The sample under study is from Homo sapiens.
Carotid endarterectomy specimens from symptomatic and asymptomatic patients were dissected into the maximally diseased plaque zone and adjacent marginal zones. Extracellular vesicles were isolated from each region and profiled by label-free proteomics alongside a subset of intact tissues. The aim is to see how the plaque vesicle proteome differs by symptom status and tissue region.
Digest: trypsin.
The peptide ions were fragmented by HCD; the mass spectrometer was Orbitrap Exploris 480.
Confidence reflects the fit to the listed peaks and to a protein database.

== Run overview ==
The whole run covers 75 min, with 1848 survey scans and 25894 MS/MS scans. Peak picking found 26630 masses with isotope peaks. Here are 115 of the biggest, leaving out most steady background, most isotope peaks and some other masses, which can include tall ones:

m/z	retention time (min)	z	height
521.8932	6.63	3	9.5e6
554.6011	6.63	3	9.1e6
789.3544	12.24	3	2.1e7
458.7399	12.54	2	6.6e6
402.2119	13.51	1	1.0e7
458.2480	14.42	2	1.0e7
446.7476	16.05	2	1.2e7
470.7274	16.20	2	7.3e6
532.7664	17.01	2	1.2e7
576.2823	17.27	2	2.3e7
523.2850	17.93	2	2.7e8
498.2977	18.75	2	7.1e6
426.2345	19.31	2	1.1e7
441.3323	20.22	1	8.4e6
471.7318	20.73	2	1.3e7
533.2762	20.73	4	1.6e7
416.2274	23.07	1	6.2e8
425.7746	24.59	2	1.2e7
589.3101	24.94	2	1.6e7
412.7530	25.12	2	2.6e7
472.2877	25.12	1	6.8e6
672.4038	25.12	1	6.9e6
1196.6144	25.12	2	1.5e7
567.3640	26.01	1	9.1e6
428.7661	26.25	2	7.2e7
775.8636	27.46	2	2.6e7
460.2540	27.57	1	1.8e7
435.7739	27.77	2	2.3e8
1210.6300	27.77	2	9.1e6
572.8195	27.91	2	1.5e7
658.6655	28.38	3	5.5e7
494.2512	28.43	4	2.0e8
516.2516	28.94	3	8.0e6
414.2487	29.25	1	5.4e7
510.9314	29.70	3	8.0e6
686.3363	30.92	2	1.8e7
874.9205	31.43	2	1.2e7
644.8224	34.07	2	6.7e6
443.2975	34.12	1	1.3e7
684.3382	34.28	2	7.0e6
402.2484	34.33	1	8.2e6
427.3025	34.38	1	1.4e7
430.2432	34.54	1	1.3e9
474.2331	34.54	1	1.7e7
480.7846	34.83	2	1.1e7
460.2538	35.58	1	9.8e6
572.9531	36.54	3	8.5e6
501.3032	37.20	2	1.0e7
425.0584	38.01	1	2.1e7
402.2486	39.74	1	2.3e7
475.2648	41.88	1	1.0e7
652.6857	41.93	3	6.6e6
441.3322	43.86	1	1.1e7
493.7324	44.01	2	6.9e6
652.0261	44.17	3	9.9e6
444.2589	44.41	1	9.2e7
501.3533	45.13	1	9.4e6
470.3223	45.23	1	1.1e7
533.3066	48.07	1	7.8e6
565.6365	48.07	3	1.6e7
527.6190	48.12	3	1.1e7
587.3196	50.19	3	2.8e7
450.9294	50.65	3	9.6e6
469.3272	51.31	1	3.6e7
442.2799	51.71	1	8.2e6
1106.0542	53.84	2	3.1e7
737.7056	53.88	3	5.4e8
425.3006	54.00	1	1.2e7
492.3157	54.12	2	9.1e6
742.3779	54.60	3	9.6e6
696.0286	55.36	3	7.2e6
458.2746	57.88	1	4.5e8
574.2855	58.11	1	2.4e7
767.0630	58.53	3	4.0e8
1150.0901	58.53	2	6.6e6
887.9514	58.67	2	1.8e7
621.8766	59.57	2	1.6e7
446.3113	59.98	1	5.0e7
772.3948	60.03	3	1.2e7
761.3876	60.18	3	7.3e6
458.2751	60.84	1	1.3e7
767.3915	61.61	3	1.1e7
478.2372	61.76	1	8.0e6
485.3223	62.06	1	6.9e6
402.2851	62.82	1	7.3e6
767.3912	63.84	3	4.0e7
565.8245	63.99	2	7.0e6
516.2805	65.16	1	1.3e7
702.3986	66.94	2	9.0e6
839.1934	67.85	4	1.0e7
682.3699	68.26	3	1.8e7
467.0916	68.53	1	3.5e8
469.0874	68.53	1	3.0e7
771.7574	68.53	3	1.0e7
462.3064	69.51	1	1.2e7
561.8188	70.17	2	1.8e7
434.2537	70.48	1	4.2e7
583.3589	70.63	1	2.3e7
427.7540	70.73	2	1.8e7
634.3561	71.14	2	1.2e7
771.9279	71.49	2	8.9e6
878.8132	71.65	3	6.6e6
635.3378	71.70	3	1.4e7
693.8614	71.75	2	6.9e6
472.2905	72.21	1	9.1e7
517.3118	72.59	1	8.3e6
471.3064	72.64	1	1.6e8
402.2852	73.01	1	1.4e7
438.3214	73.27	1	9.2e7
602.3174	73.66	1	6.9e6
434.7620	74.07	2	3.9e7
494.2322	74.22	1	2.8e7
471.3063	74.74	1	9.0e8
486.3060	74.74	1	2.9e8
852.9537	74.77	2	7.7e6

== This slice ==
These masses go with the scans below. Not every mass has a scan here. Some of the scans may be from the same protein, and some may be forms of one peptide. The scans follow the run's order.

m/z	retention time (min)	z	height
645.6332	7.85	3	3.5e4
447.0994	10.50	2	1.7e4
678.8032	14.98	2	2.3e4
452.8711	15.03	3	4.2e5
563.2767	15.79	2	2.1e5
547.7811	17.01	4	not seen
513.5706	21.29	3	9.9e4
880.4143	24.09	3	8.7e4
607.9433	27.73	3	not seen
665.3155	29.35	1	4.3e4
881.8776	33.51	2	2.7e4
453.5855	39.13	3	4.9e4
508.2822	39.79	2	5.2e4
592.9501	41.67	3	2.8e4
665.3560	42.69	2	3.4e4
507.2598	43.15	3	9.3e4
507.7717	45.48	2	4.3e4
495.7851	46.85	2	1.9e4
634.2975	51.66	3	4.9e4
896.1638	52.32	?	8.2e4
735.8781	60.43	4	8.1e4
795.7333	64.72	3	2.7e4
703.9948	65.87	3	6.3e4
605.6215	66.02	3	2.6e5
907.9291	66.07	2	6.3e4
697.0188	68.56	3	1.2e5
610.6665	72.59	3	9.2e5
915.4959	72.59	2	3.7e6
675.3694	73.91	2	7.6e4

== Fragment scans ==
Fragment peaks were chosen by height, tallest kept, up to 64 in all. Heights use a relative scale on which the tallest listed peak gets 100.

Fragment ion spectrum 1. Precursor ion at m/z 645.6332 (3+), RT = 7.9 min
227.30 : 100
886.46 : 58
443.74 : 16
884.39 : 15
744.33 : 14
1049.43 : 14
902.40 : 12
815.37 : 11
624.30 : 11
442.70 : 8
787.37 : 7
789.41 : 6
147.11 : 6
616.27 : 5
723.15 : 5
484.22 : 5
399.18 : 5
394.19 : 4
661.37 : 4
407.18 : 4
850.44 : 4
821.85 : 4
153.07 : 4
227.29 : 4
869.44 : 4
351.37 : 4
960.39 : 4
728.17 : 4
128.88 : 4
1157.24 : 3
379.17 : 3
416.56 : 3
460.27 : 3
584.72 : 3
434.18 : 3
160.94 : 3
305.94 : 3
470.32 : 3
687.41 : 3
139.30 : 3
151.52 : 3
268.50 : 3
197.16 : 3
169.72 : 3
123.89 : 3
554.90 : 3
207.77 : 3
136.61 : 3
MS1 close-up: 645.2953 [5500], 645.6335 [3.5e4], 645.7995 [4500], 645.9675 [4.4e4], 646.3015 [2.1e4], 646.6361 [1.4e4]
Candidate peptides: {"ERNTDQASM[+15.9949]PENTVAQK": "highly likely, 90%"}
Peak labels: 147.11 is y1, 789.41 is y7, 886.46 is y8, 443.74 is y8^2, 616.27 is b5, 744.33 is b6, 815.37 is b7, 902.40 is b8, 1049.43 is b9, 869.44 is y8-NH3, 484.22 is b4-NH3, 399.18 is b7-H2O^2, 884.39 is b8-H2O, 442.70 is b8-H2O^2, 787.37 is a7, 624.30 is p-CH4SO^3

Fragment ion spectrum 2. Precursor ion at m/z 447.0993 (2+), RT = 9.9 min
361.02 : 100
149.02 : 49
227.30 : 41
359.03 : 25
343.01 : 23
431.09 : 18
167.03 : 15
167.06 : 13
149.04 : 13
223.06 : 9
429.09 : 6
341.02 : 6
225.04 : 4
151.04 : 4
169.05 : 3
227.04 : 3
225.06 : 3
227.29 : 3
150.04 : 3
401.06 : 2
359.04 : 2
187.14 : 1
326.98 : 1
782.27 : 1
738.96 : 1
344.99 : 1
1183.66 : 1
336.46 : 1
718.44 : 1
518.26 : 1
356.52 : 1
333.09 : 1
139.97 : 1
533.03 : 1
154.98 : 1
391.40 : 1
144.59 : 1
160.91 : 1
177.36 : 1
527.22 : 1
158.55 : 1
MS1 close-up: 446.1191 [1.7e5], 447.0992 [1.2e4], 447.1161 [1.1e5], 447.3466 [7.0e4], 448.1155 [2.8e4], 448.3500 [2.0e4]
Candidate peptides: no reliable match

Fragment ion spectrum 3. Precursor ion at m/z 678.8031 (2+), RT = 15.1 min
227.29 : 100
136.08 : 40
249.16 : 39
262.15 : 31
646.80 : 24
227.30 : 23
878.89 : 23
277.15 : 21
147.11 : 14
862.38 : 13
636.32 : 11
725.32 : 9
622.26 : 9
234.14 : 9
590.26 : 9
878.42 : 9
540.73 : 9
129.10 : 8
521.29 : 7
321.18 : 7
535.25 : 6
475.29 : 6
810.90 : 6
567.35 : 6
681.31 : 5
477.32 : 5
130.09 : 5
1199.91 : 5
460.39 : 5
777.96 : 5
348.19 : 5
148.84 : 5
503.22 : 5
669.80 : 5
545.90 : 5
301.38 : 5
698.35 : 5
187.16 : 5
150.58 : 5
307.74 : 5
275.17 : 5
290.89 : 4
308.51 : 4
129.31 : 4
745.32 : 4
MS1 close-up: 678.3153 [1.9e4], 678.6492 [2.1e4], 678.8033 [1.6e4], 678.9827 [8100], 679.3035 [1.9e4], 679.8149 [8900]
Candidate peptides: {"IYAM[+15.9949]HW[+3.9949]GTDSR": "highly likely, 90%"}
Peak labels: 262.15 is y2, 535.25 is y5, 725.32 is y6, 862.38 is y7, 540.73 is y9^2, 622.26 is y10^2, 277.15 is b2, 348.19 is b3, 590.26 is y10-CH4SO^2, 249.16 is a2, 646.80 is p-CH4SO^2, 669.80 is p-H2O^2, 136.08 is imm. Y

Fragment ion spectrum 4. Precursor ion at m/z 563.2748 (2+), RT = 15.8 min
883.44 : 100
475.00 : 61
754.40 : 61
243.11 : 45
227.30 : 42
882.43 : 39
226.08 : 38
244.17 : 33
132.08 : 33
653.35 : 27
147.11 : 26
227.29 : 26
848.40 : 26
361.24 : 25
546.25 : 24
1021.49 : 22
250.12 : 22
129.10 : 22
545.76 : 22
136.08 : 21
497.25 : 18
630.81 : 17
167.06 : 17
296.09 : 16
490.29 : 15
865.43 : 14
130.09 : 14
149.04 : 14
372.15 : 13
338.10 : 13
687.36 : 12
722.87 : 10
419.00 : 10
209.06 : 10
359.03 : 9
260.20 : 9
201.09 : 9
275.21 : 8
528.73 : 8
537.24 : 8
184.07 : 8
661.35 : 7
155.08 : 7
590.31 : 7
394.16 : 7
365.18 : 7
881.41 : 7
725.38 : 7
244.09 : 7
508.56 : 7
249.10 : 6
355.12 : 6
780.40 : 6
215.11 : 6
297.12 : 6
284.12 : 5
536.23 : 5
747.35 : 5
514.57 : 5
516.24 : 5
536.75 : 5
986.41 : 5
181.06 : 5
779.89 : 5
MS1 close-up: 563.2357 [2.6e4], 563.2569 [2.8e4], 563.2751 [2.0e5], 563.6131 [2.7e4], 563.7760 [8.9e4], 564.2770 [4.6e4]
Candidate peptides: {"NQETYETLK": "almost certain, 99%"}
Peak labels: 147.11 is y1, 260.20 is y2, 361.24 is y3, 490.29 is y4, 653.35 is y5, 754.40 is y6, 883.44 is y7, 243.11 is b2, 372.15 is b3, 129.10 is y1-H2O, 130.09 is y1-NH3, 865.43 is y7-H2O, 497.25 is y8-H2O^2, 226.08 is b2-NH3, 355.12 is b3-NH3, 215.11 is a2, 394.16 is ETY internal, 136.08 is imm. Y

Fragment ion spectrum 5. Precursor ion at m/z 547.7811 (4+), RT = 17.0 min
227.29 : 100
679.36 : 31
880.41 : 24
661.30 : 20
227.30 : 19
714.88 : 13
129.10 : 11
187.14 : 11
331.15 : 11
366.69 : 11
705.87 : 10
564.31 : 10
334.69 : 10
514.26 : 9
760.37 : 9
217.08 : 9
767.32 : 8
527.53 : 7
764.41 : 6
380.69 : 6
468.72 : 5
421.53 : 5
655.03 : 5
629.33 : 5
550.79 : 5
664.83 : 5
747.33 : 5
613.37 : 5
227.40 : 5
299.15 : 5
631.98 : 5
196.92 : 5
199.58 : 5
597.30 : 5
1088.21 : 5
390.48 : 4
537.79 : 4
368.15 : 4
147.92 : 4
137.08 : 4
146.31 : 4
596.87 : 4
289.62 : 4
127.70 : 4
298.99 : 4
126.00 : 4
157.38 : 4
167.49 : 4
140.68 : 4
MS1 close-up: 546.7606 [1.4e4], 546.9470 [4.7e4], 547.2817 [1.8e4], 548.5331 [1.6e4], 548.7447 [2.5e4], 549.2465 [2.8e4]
Candidate peptides: {"IRDEM[+15.9949]VATEQERTPLQQK": "highly likely, 90%"}
Peak labels: 613.37 is y5, 564.31 is y9^2, 679.36 is y11^2, 714.88 is y12^2, 764.41 is y13^2, 514.26 is b4, 661.30 is b5, 331.15 is b5^2, 760.37 is b6, 380.69 is b6^2, 129.10 is y1-H2O, 705.87 is y12-H2O^2, 597.30 is b5-CH4SO

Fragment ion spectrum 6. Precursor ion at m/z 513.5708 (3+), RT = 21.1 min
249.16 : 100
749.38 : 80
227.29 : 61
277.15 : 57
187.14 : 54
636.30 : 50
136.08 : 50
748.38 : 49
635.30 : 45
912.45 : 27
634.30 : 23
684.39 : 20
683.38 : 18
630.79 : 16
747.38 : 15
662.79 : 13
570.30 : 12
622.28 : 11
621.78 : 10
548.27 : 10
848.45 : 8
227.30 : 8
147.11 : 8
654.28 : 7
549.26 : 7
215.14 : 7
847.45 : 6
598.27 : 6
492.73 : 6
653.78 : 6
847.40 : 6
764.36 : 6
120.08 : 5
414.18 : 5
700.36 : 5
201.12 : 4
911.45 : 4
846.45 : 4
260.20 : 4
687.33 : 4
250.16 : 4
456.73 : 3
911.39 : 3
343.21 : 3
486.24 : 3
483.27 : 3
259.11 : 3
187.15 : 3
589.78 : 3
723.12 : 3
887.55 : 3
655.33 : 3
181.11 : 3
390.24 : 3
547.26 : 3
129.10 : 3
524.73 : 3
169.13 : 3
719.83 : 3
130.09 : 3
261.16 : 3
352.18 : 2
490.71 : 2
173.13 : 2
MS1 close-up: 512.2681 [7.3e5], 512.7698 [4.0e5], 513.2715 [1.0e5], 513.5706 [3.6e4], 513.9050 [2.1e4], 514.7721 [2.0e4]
Candidate peptides: {"TIEFHM[+15.9949]GGNM[+15.9949]ELK": "highly likely, 90%"}
Peak labels: 147.11 is y1, 260.20 is y2, 764.36 is y7, 911.39 is y8, 524.73 is y9^2, 598.27 is y10^2, 662.79 is y11^2, 215.14 is b2, 129.10 is y1-H2O, 130.09 is y1-NH3, 700.36 is y7-CH4SO, 847.40 is y8-CH4SO, 492.73 is y9-CH4SO^2, 630.79 is y11-CH4SO^2, 653.78 is y11-H2O^2, 187.14 is a2, 120.08 is imm. F, 654.28 is y11-H2O^2 13C

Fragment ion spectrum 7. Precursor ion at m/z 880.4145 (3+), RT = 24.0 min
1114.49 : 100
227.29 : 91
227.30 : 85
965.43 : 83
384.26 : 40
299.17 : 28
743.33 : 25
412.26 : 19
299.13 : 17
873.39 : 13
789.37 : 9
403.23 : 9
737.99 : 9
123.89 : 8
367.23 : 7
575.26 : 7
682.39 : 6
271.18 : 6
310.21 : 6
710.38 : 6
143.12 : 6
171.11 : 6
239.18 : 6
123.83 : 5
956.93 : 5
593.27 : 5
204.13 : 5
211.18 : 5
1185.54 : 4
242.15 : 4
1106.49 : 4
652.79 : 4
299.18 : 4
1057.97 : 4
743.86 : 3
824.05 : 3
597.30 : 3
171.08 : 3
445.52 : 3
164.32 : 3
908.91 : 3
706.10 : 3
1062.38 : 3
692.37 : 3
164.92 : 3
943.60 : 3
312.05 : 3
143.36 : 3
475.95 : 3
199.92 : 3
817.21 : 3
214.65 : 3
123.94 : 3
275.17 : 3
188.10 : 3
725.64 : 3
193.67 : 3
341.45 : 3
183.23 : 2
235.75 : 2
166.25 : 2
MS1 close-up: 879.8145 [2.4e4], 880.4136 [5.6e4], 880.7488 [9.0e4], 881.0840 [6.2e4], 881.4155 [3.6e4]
Candidate peptides: {"GLAGLP[+15.9949]GQP[+15.9949]GPP[+15.9949]GHP[+15.9949]GPP[+15.9949]GEP[+15.9949]GTDGAAGK": "less likely, 30%"}
Peak labels: 204.13 is y2, 275.17 is y3, 403.23 is y5, 789.37 is y9, 1185.54 is y13, 593.27 is y13^2, 908.91 is y20^2, 965.43 is y21^2, 1057.97 is y23^2, 1114.49 is y24^2, 171.11 is b2, 242.15 is b3, 299.17 is b4, 412.26 is b5, 710.38 is b8, 956.93 is y21-NH3^2, 692.37 is b8-H2O, 143.12 is a2, 271.18 is a4, 384.26 is a5, 682.39 is a8, 171.08 is P[+15.9949]G internal, 299.13 is P[+15.9949]GQ internal, 575.26 is P[+15.9949]GPP[+15.9949]GH internal

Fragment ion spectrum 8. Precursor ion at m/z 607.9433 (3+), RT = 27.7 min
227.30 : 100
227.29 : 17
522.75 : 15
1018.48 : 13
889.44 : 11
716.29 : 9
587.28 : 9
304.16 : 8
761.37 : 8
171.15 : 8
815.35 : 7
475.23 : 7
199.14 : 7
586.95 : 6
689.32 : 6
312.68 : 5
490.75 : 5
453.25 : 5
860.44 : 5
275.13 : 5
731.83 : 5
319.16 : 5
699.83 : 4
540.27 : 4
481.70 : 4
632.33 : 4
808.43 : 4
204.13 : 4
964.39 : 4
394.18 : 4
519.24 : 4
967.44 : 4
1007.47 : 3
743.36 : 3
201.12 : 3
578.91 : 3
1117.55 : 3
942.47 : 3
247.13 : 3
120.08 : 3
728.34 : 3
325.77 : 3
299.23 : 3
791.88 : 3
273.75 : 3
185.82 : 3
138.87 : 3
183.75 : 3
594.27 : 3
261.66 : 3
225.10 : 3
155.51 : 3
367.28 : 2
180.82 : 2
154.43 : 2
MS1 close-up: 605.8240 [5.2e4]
Candidate peptides: {"EERGDEVM[+15.9949]VELAEN[+0.9840]GK": "almost certain, 99%"}
Peak labels: 204.13 is y2, 319.16 is y3, 519.24 is y5, 632.33 is y6, 761.37 is y7, 860.44 is y8, 1007.47 is y9, 716.29 is b6, 815.35 is b7, 481.70 is b8^2, 743.36 is y7-H2O

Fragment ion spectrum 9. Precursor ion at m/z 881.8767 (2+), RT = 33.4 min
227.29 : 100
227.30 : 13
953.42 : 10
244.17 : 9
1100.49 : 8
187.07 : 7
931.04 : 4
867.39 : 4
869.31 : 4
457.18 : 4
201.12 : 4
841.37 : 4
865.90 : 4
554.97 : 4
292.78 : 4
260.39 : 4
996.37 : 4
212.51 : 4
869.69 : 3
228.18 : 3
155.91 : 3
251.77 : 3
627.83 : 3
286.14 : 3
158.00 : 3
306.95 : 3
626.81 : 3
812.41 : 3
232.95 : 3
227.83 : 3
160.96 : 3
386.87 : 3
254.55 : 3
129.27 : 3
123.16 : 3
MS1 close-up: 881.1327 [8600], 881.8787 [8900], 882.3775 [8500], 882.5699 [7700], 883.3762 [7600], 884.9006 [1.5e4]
Candidate peptides: {"GEVTEM[+15.9949]FSYEESNPK": "highly likely, 90%"}
Peak labels: 244.17 is y2, 953.42 is y8, 1100.49 is y9, 187.07 is b2, 286.14 is b3

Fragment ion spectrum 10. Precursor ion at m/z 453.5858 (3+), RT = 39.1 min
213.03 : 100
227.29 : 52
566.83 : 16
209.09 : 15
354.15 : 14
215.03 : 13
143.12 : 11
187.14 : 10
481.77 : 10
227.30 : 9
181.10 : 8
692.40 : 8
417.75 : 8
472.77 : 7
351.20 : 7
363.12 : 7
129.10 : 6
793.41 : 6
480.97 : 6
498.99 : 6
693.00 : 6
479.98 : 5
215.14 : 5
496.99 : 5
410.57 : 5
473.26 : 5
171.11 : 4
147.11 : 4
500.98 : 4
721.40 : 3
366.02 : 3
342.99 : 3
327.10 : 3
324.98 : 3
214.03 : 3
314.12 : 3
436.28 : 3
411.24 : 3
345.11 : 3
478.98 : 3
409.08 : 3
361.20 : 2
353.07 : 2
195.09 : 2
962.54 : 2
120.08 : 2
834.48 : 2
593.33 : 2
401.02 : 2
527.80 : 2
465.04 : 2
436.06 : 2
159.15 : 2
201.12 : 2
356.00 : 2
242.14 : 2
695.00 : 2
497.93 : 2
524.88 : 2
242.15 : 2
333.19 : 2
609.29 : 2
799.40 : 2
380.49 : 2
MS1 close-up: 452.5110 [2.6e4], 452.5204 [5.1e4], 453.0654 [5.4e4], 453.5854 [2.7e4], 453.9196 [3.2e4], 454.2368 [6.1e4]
Candidate peptides: {"EPGLQIW[+3.9949]RVEK": "highly likely, 85%"}
Peak labels: 147.11 is y1, 721.40 is y5, 361.20 is y5^2, 834.48 is y6, 417.75 is y6^2, 962.54 is y7, 481.77 is y7^2, 566.83 is y9^2, 410.57 is y10^3, 129.10 is y1-H2O, 472.77 is y7-H2O^2, 473.26 is y7-NH3^2, 209.09 is b2-H2O

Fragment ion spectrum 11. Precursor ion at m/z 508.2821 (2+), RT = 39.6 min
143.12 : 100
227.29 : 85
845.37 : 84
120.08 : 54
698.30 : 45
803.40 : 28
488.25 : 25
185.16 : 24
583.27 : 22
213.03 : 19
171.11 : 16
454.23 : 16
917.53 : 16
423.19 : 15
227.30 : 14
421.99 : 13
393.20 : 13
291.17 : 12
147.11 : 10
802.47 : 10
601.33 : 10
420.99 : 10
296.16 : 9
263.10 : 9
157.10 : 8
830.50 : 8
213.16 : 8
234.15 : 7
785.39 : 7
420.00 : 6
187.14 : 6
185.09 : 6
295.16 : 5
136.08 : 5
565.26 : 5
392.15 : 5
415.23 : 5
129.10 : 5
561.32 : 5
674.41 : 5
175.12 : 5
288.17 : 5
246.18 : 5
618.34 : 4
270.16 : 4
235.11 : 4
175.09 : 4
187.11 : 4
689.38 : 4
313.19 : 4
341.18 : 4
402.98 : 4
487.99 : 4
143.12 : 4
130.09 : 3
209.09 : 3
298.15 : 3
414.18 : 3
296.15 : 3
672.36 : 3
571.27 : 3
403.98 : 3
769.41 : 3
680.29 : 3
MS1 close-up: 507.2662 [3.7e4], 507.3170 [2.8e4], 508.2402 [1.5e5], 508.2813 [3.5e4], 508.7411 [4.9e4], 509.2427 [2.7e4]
Candidate peptides: {"LVW[+15.9949]IPSER": "about even, 40%"}
Peak labels: 175.12 is y1, 488.25 is y4, 601.33 is y5, 803.40 is y6, 213.16 is b2, 415.23 is b3, 785.39 is y6-H2O, 393.20 is y6-H2O^2, 185.16 is a2

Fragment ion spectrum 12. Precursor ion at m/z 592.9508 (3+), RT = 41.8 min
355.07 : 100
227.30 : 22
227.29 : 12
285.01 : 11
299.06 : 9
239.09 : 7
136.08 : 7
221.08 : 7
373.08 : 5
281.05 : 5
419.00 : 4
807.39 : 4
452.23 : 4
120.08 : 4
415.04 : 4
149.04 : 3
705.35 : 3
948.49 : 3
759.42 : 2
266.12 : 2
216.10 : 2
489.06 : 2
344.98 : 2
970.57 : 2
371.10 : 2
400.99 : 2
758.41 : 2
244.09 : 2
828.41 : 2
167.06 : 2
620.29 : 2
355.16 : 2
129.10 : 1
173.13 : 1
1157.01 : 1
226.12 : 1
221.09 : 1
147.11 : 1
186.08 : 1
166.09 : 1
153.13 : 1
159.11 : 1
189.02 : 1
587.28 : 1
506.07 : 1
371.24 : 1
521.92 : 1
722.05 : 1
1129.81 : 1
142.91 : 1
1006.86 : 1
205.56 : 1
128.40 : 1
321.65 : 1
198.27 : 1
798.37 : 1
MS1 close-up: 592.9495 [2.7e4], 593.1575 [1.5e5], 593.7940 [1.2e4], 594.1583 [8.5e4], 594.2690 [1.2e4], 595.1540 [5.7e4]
Candidate peptides: {"YGFGLM[+31.9898]QPEHDVPVR": "about even, 40%"}
Peak labels: 371.24 is y3, 948.49 is y8, 620.29 is y10^2, 705.35 is y12^2, 807.39 is y14^2, 221.09 is b2, 587.28 is p-NH3^3, 120.08 is imm. F, 136.08 is imm. Y

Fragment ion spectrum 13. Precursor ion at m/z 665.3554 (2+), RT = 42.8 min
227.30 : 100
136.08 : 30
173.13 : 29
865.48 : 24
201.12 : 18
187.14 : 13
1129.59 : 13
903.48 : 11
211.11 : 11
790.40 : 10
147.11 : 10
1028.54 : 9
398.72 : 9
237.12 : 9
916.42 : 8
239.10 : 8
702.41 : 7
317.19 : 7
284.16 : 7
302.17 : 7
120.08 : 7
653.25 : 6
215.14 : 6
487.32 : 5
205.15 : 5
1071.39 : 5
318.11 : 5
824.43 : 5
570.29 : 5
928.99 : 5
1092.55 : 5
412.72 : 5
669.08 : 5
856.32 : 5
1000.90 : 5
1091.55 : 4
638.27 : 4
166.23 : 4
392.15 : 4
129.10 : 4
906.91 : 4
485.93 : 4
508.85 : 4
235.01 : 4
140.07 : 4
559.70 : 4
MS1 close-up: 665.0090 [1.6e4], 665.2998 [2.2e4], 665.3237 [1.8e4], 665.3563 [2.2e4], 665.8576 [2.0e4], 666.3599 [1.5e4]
Candidate peptides: {"SLTYYTNLQVK": "almost certain, 99%"}
Peak labels: 147.11 is y1, 487.32 is y4, 702.41 is y6, 865.48 is y7, 1028.54 is y8, 1129.59 is y9, 201.12 is b2, 302.17 is b3, 129.10 is y1-H2O, 284.16 is b3-H2O, 173.13 is a2, 136.08 is imm. Y

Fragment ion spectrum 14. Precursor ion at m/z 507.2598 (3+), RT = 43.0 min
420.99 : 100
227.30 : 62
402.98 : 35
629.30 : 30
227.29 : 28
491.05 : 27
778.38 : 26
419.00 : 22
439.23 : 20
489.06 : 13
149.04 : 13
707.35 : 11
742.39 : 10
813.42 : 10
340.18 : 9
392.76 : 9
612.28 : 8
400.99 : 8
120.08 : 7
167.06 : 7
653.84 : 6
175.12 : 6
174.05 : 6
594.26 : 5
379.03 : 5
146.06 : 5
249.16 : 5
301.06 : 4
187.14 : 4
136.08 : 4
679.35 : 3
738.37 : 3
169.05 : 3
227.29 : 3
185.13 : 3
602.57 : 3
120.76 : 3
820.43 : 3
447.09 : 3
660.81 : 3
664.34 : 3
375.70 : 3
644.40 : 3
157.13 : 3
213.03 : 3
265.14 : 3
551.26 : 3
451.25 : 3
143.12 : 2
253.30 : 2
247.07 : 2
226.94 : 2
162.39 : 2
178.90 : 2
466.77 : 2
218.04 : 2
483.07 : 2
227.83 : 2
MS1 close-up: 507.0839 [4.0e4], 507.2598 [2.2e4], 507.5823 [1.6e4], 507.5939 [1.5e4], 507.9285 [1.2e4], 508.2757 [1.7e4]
Candidate peptides: {"NLHGDGIALW[+3.9949]YTR": "highly likely, 90%"}
Peak labels: 175.12 is y1, 439.23 is y3, 629.30 is y4, 742.39 is y5, 813.42 is y6, 594.26 is b6, 707.35 is b7, 778.38 is b8, 612.28 is y4-NH3, 679.35 is a7, 136.08 is imm. Y

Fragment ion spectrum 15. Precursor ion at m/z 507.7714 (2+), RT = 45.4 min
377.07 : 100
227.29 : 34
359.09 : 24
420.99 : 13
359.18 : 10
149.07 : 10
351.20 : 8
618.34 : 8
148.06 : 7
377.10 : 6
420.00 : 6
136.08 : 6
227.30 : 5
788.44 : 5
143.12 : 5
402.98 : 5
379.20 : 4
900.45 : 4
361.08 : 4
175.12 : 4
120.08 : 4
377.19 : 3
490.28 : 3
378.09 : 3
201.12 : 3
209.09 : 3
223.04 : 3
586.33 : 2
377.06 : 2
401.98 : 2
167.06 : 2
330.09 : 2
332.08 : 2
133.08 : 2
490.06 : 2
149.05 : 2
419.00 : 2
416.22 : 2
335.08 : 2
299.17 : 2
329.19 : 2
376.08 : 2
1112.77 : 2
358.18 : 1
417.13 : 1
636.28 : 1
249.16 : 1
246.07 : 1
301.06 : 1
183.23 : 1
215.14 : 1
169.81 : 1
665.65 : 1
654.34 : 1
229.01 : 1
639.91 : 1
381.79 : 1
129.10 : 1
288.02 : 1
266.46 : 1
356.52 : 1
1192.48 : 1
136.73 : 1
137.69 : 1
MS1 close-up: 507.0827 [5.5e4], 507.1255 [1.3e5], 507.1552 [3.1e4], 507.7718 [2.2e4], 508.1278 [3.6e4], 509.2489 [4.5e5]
Candidate peptides: {"EPGLQIW[+15.9949]R": "about even, 40%"}
Peak labels: 175.12 is y1, 377.19 is y2, 490.28 is y3, 618.34 is y4, 788.44 is y6, 359.18 is y2-H2O, 209.09 is b2-H2O, 379.20 is b4-H2O

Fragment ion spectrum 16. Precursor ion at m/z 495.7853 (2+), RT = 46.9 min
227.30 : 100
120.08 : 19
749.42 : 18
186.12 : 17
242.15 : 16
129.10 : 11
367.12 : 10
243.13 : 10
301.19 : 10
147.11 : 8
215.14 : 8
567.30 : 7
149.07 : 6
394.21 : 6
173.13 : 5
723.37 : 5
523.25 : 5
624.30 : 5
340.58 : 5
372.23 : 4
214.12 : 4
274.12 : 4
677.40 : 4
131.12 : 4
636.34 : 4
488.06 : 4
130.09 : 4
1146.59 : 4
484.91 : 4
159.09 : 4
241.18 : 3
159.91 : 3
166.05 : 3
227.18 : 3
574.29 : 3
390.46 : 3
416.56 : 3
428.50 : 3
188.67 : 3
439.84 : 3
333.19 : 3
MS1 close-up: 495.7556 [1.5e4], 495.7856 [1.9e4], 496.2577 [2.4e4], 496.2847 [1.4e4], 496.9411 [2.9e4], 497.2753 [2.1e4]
Candidate peptides: {"IQILEGW[+3.9949]K": "about even, 60%"}
Peak labels: 147.11 is y1, 394.21 is y3, 523.25 is y4, 636.34 is y5, 749.42 is y6, 242.15 is b2, 129.10 is y1-H2O, 130.09 is y1-NH3, 159.09 is imm. W

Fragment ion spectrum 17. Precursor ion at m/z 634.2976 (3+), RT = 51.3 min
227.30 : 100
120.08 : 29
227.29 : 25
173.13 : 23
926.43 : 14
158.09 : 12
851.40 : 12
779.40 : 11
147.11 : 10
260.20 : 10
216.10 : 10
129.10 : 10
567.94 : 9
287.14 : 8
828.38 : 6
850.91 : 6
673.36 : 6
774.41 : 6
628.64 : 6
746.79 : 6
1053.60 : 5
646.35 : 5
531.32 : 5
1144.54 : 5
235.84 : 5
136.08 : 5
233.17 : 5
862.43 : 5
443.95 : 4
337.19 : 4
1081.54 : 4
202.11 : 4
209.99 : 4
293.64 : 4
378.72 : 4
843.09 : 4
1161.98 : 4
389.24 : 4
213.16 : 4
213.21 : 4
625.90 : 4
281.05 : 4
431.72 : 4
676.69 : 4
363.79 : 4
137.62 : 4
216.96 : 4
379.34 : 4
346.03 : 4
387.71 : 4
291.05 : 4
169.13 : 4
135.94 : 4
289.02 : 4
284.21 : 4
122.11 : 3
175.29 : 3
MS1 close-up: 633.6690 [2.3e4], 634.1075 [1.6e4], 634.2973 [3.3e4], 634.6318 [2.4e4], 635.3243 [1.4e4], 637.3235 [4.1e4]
Candidate peptides: {"NATNVEQSFMTM[+15.9949]AAEIK": "highly likely, 85%"}
Peak labels: 147.11 is y1, 260.20 is y2, 389.24 is y3, 531.32 is y5, 779.40 is y7, 1144.54 is y10, 287.14 is b3, 129.10 is y1-H2O, 158.09 is a2, 120.08 is imm. F

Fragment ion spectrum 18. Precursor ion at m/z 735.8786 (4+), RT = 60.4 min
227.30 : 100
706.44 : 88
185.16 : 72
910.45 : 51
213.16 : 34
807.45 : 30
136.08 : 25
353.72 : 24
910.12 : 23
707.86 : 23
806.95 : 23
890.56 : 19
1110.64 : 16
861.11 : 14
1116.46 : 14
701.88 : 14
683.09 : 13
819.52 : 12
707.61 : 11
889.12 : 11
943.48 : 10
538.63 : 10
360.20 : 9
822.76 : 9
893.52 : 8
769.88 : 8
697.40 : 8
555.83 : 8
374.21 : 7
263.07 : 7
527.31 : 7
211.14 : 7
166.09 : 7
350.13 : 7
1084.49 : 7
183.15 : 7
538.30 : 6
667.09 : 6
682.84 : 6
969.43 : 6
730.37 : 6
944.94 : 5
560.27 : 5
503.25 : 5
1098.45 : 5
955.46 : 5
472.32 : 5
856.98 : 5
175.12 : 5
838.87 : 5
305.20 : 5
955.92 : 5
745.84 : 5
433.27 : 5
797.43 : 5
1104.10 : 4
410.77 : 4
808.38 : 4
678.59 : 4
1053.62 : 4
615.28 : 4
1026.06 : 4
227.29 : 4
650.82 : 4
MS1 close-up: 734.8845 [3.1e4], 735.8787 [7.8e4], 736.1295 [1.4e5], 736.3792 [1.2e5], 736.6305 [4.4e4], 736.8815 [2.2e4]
Candidate peptides: {"IVM[+15.9949]DSGDGVTHTVPIYEGYALPHAILR": "almost certain, 99%"}
Peak labels: 175.12 is y1, 472.32 is y4, 305.20 is y5^2, 706.44 is y6, 353.72 is y6^2, 819.52 is y7, 890.56 is y8, 1053.62 is y9, 527.31 is y9^2, 1110.64 is y10, 555.83 is y10^2, 701.88 is y12^2, 806.95 is y14^2, 538.30 is y14^3, 1026.06 is y18^2, 1104.10 is y20^2, 822.76 is y23^3, 861.11 is y24^3, 910.12 is y25^3, 682.84 is y25^4, 707.61 is y26^4, 213.16 is b2, 360.20 is b3, 615.28 is b12^2, 769.88 is b15^2, 185.16 is a2, 183.15 is PI-CO internal, 211.14 is PI internal, 263.07 is M[+15.9949]D internal, 350.13 is YEG internal, 374.21 is PIY internal, 503.25 is PIYE internal, 560.27 is PIYEG internal, 136.08 is imm. Y, 538.63 is y14^3 13C, 683.09 is y25^4 13C, 707.86 is y26^4 13C, 807.45 is y14^2 13C, 910.45 is y25^3 13C

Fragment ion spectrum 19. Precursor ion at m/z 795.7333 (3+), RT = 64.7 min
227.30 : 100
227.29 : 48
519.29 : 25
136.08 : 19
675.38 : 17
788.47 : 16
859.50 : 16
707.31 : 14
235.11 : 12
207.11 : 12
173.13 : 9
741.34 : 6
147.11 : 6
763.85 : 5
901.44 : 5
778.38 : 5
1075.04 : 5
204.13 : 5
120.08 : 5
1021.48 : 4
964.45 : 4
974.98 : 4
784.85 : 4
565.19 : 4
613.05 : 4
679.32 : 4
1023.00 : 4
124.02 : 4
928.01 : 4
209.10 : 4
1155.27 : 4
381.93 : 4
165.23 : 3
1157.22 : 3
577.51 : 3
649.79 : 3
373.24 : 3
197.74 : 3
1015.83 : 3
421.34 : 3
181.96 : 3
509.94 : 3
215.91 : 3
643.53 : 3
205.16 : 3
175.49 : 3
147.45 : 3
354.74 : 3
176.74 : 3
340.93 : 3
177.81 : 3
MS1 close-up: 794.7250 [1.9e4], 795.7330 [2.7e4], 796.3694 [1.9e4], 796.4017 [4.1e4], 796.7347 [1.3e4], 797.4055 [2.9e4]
Candidate peptides: {"AHLGDLNQDGYNDIAIGVPFAGK": "almost certain, 99%"}
Peak labels: 147.11 is y1, 204.13 is y2, 519.29 is y5, 675.38 is y7, 788.47 is y8, 859.50 is y9, 209.10 is b2, 964.45 is b9, 1021.48 is b10, 649.79 is b12^2, 707.31 is b13^2, 763.85 is b14^2, 120.08 is imm. F, 136.08 is imm. Y

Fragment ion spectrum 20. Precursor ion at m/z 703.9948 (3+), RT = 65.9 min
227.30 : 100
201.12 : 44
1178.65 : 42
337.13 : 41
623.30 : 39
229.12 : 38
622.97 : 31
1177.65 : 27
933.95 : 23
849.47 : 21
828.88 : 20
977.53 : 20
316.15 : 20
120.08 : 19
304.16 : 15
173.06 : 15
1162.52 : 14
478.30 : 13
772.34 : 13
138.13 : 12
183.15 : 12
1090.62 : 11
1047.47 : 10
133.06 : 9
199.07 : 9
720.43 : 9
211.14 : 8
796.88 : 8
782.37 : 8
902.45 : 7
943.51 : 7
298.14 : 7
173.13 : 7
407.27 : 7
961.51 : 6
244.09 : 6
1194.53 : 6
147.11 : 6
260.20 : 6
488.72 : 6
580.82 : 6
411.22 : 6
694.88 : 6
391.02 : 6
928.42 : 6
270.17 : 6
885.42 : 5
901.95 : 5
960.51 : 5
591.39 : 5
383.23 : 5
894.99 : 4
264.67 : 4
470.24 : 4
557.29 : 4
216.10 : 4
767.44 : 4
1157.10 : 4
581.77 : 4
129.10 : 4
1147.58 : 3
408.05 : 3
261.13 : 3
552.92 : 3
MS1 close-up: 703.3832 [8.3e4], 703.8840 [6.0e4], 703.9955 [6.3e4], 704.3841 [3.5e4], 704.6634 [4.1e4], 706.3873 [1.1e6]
Candidate peptides: {"N[+0.9840]GAPIIM[+15.9949]SFPHFYQADER": "highly likely, 85%"}
Peak labels: 304.16 is y2, 928.42 is y7, 1162.52 is y9, 581.77 is y9^2, 772.34 is y12^2, 828.88 is y13^2, 885.42 is y14^2, 933.95 is y15^2, 622.97 is y15^3, 173.06 is b2, 244.09 is b3, 1047.47 is y8-H2O, 796.88 is y13-CH4SO^2, 901.95 is y15-CH4SO^2, 216.10 is a3, 120.08 is imm. F, 623.30 is y15^3 13C, 902.45 is y15-CH4SO^2 13C

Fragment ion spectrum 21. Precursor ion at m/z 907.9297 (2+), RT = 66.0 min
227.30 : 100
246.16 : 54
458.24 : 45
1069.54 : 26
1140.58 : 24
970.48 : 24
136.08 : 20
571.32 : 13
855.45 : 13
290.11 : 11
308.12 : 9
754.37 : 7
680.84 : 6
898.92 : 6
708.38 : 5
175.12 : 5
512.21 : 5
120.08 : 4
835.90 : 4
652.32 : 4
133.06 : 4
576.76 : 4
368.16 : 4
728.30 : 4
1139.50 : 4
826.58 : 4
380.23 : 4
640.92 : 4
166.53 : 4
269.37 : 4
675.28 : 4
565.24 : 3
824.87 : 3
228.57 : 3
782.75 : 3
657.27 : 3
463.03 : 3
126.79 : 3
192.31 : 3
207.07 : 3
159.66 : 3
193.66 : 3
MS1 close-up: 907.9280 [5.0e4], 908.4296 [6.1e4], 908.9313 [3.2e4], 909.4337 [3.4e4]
Candidate peptides: {"GSYFGYAVDFHIPDAR": "almost certain, 99%"}
Peak labels: 175.12 is y1, 246.16 is y2, 458.24 is y4, 571.32 is y5, 708.38 is y6, 855.45 is y7, 970.48 is y8, 1069.54 is y9, 1140.58 is y10, 652.32 is y11^2, 680.84 is y12^2, 754.37 is y13^2, 835.90 is y14^2, 308.12 is b3, 512.21 is b5, 675.28 is b6, 290.11 is b3-H2O, 657.27 is b6-H2O, 728.30 is b7-H2O, 898.92 is p-H2O^2, 368.16 is YFG internal, 120.08 is imm. F, 136.08 is imm. Y

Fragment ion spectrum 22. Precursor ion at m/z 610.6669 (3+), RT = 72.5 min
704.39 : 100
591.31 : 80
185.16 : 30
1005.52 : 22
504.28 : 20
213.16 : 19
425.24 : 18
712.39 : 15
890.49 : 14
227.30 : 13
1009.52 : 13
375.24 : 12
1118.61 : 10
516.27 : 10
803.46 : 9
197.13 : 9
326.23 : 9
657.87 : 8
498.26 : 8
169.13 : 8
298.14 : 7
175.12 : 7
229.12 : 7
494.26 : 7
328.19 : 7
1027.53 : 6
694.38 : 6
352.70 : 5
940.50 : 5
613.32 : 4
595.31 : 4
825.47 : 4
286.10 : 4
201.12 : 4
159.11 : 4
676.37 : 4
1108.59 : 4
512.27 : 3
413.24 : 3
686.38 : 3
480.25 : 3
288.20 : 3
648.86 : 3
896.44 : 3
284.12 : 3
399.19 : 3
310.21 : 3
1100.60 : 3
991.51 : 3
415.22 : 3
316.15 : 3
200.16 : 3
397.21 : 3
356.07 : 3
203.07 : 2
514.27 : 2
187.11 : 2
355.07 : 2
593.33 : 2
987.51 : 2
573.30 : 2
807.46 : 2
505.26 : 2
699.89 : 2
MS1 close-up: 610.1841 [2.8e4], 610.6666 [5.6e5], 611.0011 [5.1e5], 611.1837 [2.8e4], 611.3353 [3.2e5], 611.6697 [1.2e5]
Candidate peptides: {"VLDSTPVLDSVLSESLR": "almost certain, 99%"}
Peak labels: 175.12 is y1, 288.20 is y2, 375.24 is y3, 504.28 is y4, 591.31 is y5, 704.39 is y6, 352.70 is y6^2, 803.46 is y7, 890.49 is y8, 1005.52 is y9, 1118.61 is y10, 657.87 is y12^2, 213.16 is b2, 328.19 is b3, 415.22 is b4, 516.27 is b5, 613.32 is b6, 712.39 is b7, 825.47 is b8, 940.50 is b9, 1027.53 is b10, 573.30 is y5-H2O, 686.38 is y6-H2O, 987.51 is y9-H2O, 494.26 is y9-H2O^2, 1100.60 is y10-H2O, 648.86 is y12-H2O^2, 397.21 is b4-H2O, 498.26 is b5-H2O, 595.31 is b6-H2O, 694.38 is b7-H2O, 807.46 is b8-H2O, 1009.52 is b10-H2O, 1108.59 is b11-H2O, 185.16 is a2, 159.11 is SV-CO internal, 169.13 is PV-CO internal, 187.11 is SV internal, 197.13 is PV internal, 201.12 is LS internal, 203.07 is DS internal, 229.12 is LD internal, 298.14 is LDS-H2O internal, 310.21 is PVL internal, 316.15 is LDS internal, 425.24 is PVLD internal, 512.27 is PVLDS internal

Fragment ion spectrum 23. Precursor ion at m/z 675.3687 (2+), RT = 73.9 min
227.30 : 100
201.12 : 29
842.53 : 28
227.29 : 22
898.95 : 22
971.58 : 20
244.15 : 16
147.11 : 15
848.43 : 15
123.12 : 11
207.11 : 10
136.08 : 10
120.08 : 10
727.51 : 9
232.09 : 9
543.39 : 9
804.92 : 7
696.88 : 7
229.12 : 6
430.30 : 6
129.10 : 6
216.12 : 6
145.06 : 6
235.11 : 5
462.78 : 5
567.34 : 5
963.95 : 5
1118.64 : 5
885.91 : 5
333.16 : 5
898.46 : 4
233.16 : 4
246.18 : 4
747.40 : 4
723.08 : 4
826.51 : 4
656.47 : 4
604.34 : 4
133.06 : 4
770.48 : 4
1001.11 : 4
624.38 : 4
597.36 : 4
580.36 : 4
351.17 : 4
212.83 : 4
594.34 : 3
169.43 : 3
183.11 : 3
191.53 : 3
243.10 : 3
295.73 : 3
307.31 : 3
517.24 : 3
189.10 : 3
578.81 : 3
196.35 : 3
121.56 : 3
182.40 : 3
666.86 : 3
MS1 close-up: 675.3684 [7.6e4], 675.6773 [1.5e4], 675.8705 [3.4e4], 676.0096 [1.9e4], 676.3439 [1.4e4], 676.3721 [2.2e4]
Candidate peptides: {"SGSFEDALLAIVK": "almost certain, 99%"}
Peak labels: 147.11 is y1, 246.18 is y2, 430.30 is y4, 543.39 is y5, 656.47 is y6, 727.51 is y7, 842.53 is y8, 971.58 is y9, 1118.64 is y10, 145.06 is b2, 232.09 is b3, 129.10 is y1-H2O, 594.34 is y11-H2O^2, 120.08 is imm. F

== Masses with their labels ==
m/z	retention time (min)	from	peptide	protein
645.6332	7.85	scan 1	ERNTDQASM[+15.9949]PENTVAQK	MYH10
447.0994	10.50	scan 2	unlabelled	-
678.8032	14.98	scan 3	IYAM[+15.9949]HW[+3.9949]GTDSR	GNB2 (or a close relative)
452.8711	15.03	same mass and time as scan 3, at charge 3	IYAM[+15.9949]HW[+3.9949]GTDSR	GNB2 (or a close relative)
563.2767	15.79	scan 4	NQETYETLK	FCER1G
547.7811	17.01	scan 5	IRDEM[+15.9949]VATEQERTPLQQK	ATP2A2
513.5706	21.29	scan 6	TIEFHM[+15.9949]GGNM[+15.9949]ELK	SGCB
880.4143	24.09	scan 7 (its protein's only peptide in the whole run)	GLAGLP[+15.9949]GQP[+15.9949]GPP[+15.9949]GHP[+15.9949]GPP[+15.9949]GEP[+15.9949]GTDGAAGK (only a guess)	COL16A1, if the peptide is right (rests on one peptide)
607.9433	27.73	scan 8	EERGDEVM[+15.9949]VELAEN[+0.9840]GK	MYH10
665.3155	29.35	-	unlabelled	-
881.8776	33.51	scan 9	GEVTEM[+15.9949]FSYEESNPK	HM13
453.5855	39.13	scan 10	EPGLQIW[+3.9949]RVEK	GSN
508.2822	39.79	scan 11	LVW[+15.9949]IPSER (only a guess)	MYH10, if the peptide is right
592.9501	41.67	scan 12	YGFGLM[+31.9898]QPEHDVPVR (only a guess)	PTGIS, if the peptide is right
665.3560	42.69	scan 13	SLTYYTNLQVK	TMEM63A
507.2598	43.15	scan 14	NLHGDGIALW[+3.9949]YTR	LMAN2
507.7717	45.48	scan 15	EPGLQIW[+15.9949]R (only a guess)	GSN, if the peptide is right
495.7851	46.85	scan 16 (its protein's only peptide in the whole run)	IQILEGW[+3.9949]K (uncertain)	NQO1, if the peptide is right (rests on one peptide)
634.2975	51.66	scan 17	NATNVEQSFMTM[+15.9949]AAEIK	RAB1A
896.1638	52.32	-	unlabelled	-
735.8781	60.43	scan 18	IVM[+15.9949]DSGDGVTHTVPIYEGYALPHAILR	ACTG1 (or a close relative)
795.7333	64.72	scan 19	AHLGDLNQDGYNDIAIGVPFAGK	ITGA8
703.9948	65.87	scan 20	N[+0.9840]GAPIIM[+15.9949]SFPHFYQADER	SCARB2
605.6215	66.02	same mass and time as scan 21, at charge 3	GSYFGYAVDFHIPDAR	ITGA8
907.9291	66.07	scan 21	GSYFGYAVDFHIPDAR	ITGA8
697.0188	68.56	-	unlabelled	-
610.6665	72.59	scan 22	VLDSTPVLDSVLSESLR	PTGIS
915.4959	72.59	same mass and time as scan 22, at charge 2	VLDSTPVLDSVLSESLR	PTGIS
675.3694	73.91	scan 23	SGSFEDALLAIVK	ANXA4

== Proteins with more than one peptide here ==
- Scans 1 and 8: 2 peptides of Myosin-10 (MYH10, P35580). These scans cover residues 52-67 and 364-380 of its 1976 residues. Scan 11 may belong here too.
- Scans 19 and 21: 2 peptides of Integrin alpha-8 (ITGA8, P53708). These scans cover residues 54-69 and 391-413 of its 1063 residues.